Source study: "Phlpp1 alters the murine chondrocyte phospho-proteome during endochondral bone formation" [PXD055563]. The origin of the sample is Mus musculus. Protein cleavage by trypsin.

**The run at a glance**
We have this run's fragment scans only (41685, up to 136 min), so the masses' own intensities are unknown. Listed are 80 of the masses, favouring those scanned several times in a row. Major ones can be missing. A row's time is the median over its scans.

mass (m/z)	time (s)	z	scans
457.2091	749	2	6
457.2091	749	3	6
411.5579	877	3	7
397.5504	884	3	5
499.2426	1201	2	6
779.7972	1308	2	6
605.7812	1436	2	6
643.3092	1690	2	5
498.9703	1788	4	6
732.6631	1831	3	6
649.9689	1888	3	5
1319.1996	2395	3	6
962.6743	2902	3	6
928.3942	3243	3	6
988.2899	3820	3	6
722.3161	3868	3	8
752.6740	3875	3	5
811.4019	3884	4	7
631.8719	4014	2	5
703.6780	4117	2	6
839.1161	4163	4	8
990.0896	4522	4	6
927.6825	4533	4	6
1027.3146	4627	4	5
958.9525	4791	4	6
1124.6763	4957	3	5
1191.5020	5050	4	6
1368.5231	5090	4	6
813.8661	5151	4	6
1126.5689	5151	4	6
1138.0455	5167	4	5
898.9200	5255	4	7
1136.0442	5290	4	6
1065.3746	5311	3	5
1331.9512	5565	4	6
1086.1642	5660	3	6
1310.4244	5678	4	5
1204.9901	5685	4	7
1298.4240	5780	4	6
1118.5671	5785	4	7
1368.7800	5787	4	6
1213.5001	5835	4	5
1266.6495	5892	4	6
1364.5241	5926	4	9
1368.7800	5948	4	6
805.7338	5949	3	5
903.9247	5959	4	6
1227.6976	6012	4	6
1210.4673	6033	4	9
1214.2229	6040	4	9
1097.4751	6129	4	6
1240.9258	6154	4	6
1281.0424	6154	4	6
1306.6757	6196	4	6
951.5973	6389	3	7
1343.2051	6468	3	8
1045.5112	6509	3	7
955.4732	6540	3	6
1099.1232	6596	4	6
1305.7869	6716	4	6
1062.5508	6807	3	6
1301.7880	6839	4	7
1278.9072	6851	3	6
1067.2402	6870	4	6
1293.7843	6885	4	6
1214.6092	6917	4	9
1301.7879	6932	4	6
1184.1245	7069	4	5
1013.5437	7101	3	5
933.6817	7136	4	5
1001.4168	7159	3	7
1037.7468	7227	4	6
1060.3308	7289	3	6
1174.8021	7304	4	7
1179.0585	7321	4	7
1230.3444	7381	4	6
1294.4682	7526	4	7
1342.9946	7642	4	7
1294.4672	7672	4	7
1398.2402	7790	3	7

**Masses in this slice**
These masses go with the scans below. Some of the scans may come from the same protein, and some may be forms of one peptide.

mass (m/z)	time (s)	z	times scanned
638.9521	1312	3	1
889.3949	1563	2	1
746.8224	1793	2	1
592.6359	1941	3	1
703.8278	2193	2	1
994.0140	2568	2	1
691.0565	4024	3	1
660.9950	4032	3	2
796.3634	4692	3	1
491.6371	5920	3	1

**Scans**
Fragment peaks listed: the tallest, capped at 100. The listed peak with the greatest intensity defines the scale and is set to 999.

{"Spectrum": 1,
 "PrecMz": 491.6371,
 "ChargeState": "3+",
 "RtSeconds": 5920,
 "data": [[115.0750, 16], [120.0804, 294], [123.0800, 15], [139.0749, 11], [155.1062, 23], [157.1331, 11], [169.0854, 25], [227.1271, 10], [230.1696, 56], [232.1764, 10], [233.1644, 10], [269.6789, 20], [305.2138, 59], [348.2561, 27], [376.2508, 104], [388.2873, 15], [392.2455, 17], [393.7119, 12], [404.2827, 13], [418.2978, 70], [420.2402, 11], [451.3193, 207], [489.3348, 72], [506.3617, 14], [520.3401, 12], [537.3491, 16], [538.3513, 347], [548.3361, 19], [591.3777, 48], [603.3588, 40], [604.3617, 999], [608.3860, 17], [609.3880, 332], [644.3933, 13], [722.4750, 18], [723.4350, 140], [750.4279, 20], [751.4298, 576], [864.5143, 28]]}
Proposed sequence: [+304.2071]-ALDFIASK[+304.2071]
Match probability: 99%
Source protein: Alpha-actinin-4 (Actn4, P57780) (or a close relative)
Matched peaks:
F immonium	120.0804
y2++	269.6789
cleaved tag	305.2138
a1	348.2561
b1	376.2508
y1	451.3193
b2	489.3348
y2-H2O	520.3401
y2	538.3513
y3-H2O	591.3777
b3	604.3617
y3	609.3880
y4	722.4750
a4	723.4350
b4	751.4298
b5	864.5143

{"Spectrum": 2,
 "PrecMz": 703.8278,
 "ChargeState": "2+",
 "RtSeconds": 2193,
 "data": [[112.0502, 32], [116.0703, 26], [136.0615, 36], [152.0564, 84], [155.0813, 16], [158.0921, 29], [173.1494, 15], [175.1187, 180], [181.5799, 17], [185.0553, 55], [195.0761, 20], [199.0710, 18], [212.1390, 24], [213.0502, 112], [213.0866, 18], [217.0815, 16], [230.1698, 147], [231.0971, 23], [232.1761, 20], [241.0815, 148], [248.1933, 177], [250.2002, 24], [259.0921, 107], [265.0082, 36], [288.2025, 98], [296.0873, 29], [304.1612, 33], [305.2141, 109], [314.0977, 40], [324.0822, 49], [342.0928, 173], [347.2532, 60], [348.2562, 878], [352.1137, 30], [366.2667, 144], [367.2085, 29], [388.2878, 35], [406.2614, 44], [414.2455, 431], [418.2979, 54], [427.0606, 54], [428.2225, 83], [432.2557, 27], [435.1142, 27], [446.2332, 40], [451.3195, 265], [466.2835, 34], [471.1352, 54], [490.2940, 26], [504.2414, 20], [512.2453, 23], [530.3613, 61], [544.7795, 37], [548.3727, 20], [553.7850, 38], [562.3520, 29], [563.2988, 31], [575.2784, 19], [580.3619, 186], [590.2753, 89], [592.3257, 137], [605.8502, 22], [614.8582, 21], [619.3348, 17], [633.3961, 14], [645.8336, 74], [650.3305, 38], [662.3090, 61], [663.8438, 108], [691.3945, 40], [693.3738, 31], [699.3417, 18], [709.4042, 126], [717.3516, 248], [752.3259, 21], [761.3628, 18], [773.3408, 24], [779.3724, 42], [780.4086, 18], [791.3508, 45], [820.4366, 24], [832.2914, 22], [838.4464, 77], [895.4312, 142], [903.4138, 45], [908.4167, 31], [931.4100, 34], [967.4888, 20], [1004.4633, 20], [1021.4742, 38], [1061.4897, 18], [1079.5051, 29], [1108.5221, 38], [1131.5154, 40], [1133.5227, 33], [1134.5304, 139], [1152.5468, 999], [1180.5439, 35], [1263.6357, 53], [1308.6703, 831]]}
Proposed sequence: [+304.2071]-TADTSDGS[+79.9663]LR
Match probability: 99%
Source protein: Rootletin (Crocc, Q8CJ40)
Matched peaks:
y1-NH3	158.0921
y1	175.1187
y2	288.2025
cleaved tag	305.2141
b1	406.2614
y4-H3PO4	414.2455
b3	592.3257
b4	693.3738
y7-H3PO4	717.3516
b5	780.4086
b6	895.4312
y9-H3PO4	903.4138
b8-H3PO4	1021.4742

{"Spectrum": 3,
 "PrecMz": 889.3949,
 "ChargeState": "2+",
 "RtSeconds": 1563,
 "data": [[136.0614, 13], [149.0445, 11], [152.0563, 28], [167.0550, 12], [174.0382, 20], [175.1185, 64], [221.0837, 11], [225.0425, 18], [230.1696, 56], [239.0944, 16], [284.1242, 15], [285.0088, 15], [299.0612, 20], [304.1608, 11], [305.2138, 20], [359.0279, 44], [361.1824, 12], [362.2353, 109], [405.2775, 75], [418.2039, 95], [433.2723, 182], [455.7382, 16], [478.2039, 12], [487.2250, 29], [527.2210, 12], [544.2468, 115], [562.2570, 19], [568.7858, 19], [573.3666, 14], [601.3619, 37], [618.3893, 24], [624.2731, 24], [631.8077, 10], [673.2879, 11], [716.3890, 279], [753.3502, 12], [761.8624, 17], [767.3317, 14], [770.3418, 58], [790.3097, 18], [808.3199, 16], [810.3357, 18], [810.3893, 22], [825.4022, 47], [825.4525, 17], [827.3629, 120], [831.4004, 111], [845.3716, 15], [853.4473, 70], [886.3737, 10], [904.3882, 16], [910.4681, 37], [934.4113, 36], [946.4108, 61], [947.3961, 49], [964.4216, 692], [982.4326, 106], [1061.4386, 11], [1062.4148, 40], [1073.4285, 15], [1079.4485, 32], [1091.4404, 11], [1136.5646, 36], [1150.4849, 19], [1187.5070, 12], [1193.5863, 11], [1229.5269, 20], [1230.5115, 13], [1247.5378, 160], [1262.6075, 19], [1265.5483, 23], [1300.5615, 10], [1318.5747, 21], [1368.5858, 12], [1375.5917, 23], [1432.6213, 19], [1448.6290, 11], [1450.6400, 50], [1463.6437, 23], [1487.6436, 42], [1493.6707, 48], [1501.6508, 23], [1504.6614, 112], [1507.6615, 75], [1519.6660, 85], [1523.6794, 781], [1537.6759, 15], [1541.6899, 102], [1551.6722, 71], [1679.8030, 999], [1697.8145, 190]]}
Proposed sequence: [+304.2071]-GAPADHGPEGS[+79.9663]GGER
Match probability: 99%
Source protein: Translocation protein SEC62 (Sec62, Q8BU14)
Matched peaks:
y1	175.1185
int. PAD	284.1242
y2	304.1608
cleaved tag	305.2138
y3	361.1824
b1	362.2353
a2	405.2775
y4	418.2039
b2	433.2723
b7++	455.7382
int. PADHG	478.2039
y5-H3PO4	487.2250
y6-H3PO4	544.2468
b9++	568.7858
a4	573.3666
b4	601.3619
y13-H3PO4++	624.2731
b11-H3PO4++	631.8077
y7-H3PO4	673.2879
b5	716.3890
b14-H3PO4++	753.3502
y8-H3PO4	770.3418
a6	825.4525
y9-H3PO4	827.3629
b6	853.4473
b7	910.4681
y10-H3PO4	964.4216
y11-H3PO4	1079.4485
b9	1136.5646
y12-H3PO4	1150.4849
b10	1193.5863
y13-H3PO4	1247.5378
b11-H3PO4	1262.6075
y14-H3PO4	1318.5747

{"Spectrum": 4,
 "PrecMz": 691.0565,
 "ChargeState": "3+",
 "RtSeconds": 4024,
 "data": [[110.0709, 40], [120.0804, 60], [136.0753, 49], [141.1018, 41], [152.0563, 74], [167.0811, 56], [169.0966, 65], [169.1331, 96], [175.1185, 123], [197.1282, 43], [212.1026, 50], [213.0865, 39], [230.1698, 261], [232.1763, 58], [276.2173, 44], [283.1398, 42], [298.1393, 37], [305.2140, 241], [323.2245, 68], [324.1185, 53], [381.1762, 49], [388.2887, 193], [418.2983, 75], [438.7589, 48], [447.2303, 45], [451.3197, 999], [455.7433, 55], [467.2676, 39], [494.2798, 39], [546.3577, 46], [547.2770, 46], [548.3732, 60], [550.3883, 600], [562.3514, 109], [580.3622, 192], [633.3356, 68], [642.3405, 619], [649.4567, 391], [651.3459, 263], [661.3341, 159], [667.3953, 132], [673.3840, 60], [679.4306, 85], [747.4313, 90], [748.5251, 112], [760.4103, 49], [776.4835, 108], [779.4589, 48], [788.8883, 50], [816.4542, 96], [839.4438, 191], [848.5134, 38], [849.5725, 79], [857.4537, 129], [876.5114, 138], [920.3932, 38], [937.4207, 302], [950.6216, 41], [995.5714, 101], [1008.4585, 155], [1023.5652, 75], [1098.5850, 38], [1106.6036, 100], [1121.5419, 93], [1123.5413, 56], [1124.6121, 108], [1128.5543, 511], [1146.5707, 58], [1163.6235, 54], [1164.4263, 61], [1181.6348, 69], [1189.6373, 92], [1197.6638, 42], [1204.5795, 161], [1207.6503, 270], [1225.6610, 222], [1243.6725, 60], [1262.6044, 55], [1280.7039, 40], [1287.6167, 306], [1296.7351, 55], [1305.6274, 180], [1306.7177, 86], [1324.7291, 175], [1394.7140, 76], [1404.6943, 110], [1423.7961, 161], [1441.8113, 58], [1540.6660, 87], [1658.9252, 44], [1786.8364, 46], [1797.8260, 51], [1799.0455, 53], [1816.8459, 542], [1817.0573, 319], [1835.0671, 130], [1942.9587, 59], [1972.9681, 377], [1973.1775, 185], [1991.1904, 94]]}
Proposed sequence: [+304.2071]-HRS[+79.9663]GDALTTVVVK[+304.2071]
Match probability: 99%
Source protein: Smad nuclear-interacting protein 1 (Snip1, Q8BIZ6)
Matched peaks:
H immonium	110.0709
cleaved tag	305.2140
y1	451.3197
b6-H3PO4++	455.7433
y2	550.3883
b2-H2O	580.3622
y3	649.4567
b3-H3PO4	667.3953
y4	748.5251
b5-H3PO4	839.4438
y5	849.5725
b5-NH3	920.3932
b5	937.4207
y6	950.6216
b6	1008.4585
b7-H3PO4	1023.5652
b7	1121.5419
b8-H3PO4	1124.6121
b8-H2O	1204.5795
b9-H3PO4	1225.6610
b9-H2O	1305.6274
b10-H3PO4	1324.7291
b10-H2O	1404.6943
b11-H3PO4	1423.7961

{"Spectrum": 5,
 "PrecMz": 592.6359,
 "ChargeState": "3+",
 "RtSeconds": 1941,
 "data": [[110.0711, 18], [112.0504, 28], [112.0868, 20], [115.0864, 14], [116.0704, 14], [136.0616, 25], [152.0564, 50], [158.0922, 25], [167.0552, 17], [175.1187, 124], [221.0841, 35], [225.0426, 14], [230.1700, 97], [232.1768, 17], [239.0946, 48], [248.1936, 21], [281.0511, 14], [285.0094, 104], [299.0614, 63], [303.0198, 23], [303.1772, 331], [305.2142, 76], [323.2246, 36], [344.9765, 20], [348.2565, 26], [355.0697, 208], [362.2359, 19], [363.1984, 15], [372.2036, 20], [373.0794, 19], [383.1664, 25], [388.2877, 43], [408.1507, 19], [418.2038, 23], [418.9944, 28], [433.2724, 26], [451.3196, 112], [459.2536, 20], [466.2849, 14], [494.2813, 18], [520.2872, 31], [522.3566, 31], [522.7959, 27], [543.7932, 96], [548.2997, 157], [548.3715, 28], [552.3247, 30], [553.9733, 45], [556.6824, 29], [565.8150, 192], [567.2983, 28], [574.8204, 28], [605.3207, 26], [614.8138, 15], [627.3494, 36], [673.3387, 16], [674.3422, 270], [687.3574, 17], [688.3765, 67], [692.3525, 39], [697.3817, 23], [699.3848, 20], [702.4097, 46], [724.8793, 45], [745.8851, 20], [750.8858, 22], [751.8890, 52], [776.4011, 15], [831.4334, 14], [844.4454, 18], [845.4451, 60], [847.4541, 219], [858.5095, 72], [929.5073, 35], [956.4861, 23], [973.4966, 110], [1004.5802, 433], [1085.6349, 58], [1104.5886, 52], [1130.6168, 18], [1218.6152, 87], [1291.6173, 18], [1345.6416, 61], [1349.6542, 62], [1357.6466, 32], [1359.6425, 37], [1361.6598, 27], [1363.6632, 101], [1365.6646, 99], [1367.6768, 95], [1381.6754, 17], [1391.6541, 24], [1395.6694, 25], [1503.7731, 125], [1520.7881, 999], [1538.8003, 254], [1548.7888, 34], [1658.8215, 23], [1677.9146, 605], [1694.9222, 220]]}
Proposed sequence: [+304.2071]-GADGS[+79.9663]PGK[+304.2071]DGAR
Match probability: 99%
Source protein: Collagen alpha-1(I) chain (Col1a1, P11087)
Matched peaks:
R-NH3 immonium	112.0868
y1-NH3	158.0922
y1	175.1187
y3	303.1772
cleaved tag	305.2142
b1	362.2359
y4	418.2038
b2	433.2724
y7-NH3++	494.2813
b3	548.2997
y9-H3PO4++	565.8150
b4	605.3207
b5-H3PO4	674.3422
b9-H3PO4++	688.3765
int. PGK[+304.2071]D	702.4097
y7	1004.5802
y9-H3PO4	1130.6168

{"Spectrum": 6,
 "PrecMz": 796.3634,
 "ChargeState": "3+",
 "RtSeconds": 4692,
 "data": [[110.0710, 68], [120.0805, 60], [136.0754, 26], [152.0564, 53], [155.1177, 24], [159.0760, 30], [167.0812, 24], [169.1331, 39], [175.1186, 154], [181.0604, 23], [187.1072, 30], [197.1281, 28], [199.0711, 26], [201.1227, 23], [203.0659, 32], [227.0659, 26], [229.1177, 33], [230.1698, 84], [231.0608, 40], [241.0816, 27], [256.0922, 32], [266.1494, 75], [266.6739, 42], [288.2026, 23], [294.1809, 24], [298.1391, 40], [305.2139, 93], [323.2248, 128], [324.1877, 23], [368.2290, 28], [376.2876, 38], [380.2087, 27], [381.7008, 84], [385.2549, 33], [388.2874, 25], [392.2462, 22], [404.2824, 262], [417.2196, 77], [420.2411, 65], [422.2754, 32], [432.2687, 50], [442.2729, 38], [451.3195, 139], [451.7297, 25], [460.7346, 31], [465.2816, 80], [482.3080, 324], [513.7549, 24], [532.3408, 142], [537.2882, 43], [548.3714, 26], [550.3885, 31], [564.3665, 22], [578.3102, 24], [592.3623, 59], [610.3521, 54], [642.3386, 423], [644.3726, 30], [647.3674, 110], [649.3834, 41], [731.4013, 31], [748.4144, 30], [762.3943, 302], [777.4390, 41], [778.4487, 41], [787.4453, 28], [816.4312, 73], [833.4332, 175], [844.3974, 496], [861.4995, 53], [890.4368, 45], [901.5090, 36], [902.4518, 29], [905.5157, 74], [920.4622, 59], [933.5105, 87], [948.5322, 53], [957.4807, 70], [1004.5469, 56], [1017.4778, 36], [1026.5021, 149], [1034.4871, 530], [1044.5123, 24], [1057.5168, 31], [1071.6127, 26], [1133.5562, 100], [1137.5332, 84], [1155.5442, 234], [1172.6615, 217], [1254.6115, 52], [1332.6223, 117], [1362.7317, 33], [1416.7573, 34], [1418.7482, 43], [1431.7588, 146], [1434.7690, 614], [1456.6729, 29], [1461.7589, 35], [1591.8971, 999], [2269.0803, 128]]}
Proposed sequence: [+304.2071]-VQDDASDVES[+79.9663]ISDC[+57.0215]PPLR
Match probability: 99%
Source protein: Tetratricopeptide repeat protein 28 (Ttc28, Q80XJ3)
Matched peaks:
y1	175.1186
y2	288.2026
cleaved tag	305.2139
y3-NH3	368.2290
a1	376.2876
y3	385.2549
b1	404.2824
y4-NH3	465.2816
y4	482.3080
y9-H3PO4++	513.7549
b2	532.3408
y5	642.3386
b3	647.3674
b4	762.3943
b5	833.4332
y7	844.3974
b6-H2O	902.4518
b6	920.4622
y8	957.4807
b7-H2O	1017.4778
y9-H3PO4	1026.5021
y10-H3PO4	1155.5442
y11-H3PO4	1254.6115
b10-H3PO4	1332.6223
y13-H3PO4	1456.6729
Probable second peptide in the scan: [+304.2071]-DTGLGLSPTASLR, charge 2, m/z 796.45; its peaks: b3 578.3102, y6 644.3726, y7 731.4013, b5 748.4144, b6 861.4995, y9 901.5090, b7 948.5322, y11 1071.6127, y12 1172.6615

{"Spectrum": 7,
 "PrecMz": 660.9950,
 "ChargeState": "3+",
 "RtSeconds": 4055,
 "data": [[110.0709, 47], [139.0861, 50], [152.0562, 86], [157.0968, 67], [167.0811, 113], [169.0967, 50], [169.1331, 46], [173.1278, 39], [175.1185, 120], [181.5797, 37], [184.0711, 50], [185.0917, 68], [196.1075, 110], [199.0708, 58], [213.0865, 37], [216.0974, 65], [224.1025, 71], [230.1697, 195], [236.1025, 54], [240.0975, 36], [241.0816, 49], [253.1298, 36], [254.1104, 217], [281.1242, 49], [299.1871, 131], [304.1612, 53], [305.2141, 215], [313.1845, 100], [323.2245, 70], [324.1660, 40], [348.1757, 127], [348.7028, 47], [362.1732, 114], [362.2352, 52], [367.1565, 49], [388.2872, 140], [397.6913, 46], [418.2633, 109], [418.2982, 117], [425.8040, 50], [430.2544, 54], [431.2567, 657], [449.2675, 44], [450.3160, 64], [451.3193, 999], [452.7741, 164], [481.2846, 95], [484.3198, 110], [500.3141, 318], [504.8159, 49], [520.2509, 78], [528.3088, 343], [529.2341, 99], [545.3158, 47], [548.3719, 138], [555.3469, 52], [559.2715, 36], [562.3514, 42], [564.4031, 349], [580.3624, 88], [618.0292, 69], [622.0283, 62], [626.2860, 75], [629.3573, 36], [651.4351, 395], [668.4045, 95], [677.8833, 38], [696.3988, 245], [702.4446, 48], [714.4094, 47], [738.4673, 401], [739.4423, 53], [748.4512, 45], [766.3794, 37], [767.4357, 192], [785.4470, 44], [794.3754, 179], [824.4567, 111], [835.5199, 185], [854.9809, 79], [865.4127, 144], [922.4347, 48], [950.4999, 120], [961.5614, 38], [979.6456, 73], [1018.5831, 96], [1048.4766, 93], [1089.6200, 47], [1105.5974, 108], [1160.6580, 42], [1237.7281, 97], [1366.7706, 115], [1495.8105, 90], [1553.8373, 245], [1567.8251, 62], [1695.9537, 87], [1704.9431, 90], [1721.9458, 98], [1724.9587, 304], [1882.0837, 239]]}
Proposed sequence: [+304.2071]-GS[+79.9663]PPAAGGS[+79.9663]PSSLK[+304.2071]
Match probability: 99%
Source protein: Krueppel-like factor 3 (Klf3, Q60980)
Matched peaks:
int. PS-CO	157.0968
int. PS-H2O	167.0811
int. PA	169.0967
int. PS	185.0917
cleaved tag	305.2141
b1	362.2352
y5++	418.2633
b2-H3PO4	431.2567
y1	451.3193
y6-H3PO4++	452.7741
y7-H3PO4++	481.2846
b3-H3PO4	528.3088
b2	529.2341
y9-H3PO4++	545.3158
y2	564.4031
b3	626.2860
y11-H3PO4++	629.3573
y3	651.4351
y12-H3PO4++	677.8833
b5-H3PO4	696.3988
y4	738.4673
a5	766.3794
b6-H3PO4	767.4357
b5	794.3754
b7-H3PO4	824.4567
y5	835.5199
b6	865.4127
b7	922.4347
y7-H3PO4	961.5614
y8-H3PO4	1018.5831
b9-H3PO4	1048.4766
y9-H3PO4	1089.6200
y10-H3PO4	1160.6580

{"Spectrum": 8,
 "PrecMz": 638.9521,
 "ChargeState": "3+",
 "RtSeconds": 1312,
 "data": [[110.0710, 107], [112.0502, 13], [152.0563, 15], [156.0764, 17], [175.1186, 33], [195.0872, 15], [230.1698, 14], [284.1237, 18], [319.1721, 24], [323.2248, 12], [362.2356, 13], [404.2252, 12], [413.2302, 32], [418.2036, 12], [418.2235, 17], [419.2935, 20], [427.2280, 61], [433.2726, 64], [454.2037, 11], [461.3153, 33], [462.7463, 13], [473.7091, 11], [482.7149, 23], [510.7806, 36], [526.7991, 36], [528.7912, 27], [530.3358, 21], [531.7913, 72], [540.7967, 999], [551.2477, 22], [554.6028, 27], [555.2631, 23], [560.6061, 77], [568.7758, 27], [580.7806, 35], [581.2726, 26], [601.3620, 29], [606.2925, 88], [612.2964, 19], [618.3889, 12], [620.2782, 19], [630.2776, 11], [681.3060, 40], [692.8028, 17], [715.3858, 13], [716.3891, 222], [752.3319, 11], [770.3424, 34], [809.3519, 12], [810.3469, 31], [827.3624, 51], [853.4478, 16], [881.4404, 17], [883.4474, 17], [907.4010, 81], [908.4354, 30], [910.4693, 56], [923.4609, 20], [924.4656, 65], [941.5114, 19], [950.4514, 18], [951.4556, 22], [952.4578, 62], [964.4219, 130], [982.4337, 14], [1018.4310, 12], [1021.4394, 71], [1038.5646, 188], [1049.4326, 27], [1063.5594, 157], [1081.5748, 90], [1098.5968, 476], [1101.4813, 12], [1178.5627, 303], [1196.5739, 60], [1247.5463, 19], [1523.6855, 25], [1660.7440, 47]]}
Compared with scan 3, the neutral mass is about 137.06 Da heavier. The peaks in common include scan 3's b1, b2, b4, b5, b6 and b7. Shifted by that mass: that scan's y4 to 555.2631 (y5 here).
Proposed sequence: [+304.2071]-GAPADHGPEGS[+79.9663]GGERH
Match probability: 99%
Source protein: Translocation protein SEC62 (Sec62, Q8BU14)
Matched peaks:
H immonium	110.0710
y1	156.0764
int. PAD	284.1237
b1	362.2356
b6-H2O++	418.2235
b6++	427.2280
b2	433.2726
y9-H3PO4++	454.2037
y10-H3PO4++	482.7149
y11-H3PO4++	551.2477
y5	555.2631
b4	601.3620
precursor-H3PO4+++	606.2925
y7-H3PO4	681.3060
y14-H3PO4++	692.8028
b5	716.3891
y8-H3PO4	810.3469
b6	853.4478
y9-H3PO4	907.4010
b7	910.4693
y10-H3PO4	964.4219
y11-H3PO4	1101.4813

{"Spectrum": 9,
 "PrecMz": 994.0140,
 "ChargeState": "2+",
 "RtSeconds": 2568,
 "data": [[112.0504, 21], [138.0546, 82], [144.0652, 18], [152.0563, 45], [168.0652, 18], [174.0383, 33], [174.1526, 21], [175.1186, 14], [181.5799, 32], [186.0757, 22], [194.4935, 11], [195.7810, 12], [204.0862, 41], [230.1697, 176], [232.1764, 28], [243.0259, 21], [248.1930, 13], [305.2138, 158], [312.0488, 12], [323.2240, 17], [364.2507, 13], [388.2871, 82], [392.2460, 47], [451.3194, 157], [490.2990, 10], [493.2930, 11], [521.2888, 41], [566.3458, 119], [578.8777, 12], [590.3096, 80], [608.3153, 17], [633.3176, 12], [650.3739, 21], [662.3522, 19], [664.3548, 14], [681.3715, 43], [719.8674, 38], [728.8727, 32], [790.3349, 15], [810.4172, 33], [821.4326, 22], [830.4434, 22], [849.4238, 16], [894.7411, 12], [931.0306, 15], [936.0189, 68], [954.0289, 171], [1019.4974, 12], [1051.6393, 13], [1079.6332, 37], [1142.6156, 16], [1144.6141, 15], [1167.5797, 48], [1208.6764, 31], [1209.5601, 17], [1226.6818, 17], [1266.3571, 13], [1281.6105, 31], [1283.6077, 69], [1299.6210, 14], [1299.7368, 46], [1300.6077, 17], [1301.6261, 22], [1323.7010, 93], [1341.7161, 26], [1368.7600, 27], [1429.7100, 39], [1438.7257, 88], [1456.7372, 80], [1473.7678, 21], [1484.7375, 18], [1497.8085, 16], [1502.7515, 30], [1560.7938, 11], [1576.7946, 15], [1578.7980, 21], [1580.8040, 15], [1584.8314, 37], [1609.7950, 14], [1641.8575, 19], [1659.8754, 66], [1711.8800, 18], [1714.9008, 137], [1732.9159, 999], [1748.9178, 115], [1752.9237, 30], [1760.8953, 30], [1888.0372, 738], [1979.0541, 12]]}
Proposed sequence: [+304.2071]-SES[+79.9663]GK[+304.2071]EDDK[+304.2071]
Match probability: 99%
Source protein: Translocation protein SEC62 (Sec62, Q8BU14)
Matched peaks:
cleaved tag	305.2138
a1	364.2507
b1	392.2460
y1	451.3194
a2	493.2930
b2	521.2888
y2	566.3458
b3-H3PO4	590.3096
y6++	650.3739
b7-H3PO4++	662.3522
y3	681.3715
b8-H3PO4++	719.8674
y4	810.4172
b5-H3PO4	1079.6332
b6-H3PO4	1208.6764
y6	1299.7368
b7-H3PO4	1323.7010
y7-H3PO4	1368.7600
b8-H3PO4	1438.7257
y8-H3PO4	1497.8085

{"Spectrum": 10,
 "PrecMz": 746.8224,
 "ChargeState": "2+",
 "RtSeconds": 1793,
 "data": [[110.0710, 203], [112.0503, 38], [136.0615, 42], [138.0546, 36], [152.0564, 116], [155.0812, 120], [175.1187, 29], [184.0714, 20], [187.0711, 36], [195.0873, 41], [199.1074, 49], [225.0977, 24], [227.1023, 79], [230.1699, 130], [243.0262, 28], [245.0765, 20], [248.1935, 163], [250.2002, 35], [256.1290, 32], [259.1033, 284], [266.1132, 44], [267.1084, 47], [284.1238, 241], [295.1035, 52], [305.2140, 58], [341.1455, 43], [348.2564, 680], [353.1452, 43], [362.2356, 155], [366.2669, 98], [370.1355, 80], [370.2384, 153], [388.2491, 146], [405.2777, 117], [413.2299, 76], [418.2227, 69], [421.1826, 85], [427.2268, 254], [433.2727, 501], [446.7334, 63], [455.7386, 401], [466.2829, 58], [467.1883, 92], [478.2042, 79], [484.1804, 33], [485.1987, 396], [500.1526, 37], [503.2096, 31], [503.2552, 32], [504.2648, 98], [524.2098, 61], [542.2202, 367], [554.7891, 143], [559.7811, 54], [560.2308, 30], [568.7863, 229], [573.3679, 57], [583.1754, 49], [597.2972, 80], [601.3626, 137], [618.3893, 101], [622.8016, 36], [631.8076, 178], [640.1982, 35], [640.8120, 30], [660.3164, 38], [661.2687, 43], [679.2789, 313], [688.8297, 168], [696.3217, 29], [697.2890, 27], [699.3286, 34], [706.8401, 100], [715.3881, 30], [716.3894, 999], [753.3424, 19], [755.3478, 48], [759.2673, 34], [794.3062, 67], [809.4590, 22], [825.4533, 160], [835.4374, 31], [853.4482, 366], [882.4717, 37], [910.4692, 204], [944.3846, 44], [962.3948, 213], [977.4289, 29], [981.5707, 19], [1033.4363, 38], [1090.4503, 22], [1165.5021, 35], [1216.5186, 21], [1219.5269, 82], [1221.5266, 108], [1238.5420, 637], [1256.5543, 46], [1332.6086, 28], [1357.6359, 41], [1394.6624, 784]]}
Relative to scan 3, the neutral mass is about 285.14 Da lighter. The peaks in common include that scan's b1, b2, b4, b5, b6, b7, b7++ and b9++.
Proposed sequence: [+304.2071]-GAPADHGPEGS[+79.9663]GG
Match probability: 99%
Source protein: Translocation protein SEC62 (Sec62, Q8BU14)
Matched peaks:
H immonium	110.0710
int. GP	155.0812
int. AD	187.0711
int. HG	195.0873
int. PE-CO	199.1074
int. PE	227.1023
y4-H3PO4	259.1033
int. PAD	284.1238
cleaved tag	305.2140
int. GPEG	341.1455
b1	362.2356
a2	405.2777
b6-H2O++	418.2227
int. PADH	421.1826
b6++	427.2268
b2	433.2727
b7-H2O++	446.7334
b7++	455.7386
int. PADHG	478.2042
y6-H3PO4	485.1987
b8++	504.2648
y7-H3PO4	542.2202
b9-H2O++	559.7811
b9++	568.7863
a4	573.3679
y6	583.1754
b10++	597.2972
b4	601.3626
b11-H3PO4++	631.8076
y7	640.1982
b12-H3PO4++	660.3164
y8-H3PO4	679.2789
b5	716.3894
y9-H3PO4	794.3062
a6	825.4533
b6-H2O	835.4374
b6	853.4482
a7	882.4717
b7	910.4692
y11-H3PO4	962.3948
y12-H3PO4	1033.4363

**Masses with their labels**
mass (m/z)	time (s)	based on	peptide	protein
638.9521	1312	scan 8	[+304.2071]-GAPADHGPEGS[+79.9663]GGERH	Sec62
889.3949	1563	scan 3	[+304.2071]-GAPADHGPEGS[+79.9663]GGER	Sec62
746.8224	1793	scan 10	[+304.2071]-GAPADHGPEGS[+79.9663]GG	Sec62
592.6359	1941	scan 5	[+304.2071]-GADGS[+79.9663]PGK[+304.2071]DGAR	Col1a1
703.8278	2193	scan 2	[+304.2071]-TADTSDGS[+79.9663]LR	Crocc
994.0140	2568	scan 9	[+304.2071]-SES[+79.9663]GK[+304.2071]EDDK[+304.2071]	Sec62
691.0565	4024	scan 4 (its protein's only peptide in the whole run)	[+304.2071]-HRS[+79.9663]GDALTTVVVK[+304.2071]	Snip1 (rests on one peptide)
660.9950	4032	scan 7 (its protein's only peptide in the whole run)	[+304.2071]-GS[+79.9663]PPAAGGS[+79.9663]PSSLK[+304.2071]	Klf3 (rests on one peptide)
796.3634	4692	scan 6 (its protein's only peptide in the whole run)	[+304.2071]-VQDDASDVES[+79.9663]ISDC[+57.0215]PPLR	Ttc28 (rests on one peptide)
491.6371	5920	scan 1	[+304.2071]-ALDFIASK[+304.2071]	Actn4 (or a close relative)

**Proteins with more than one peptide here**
- Scans 3, 8, 9 and 10: 4 peptides of Translocation protein SEC62 (Sec62, Q8BU14). These scans cover residues 115-123 and 325-340 of its 398 residues.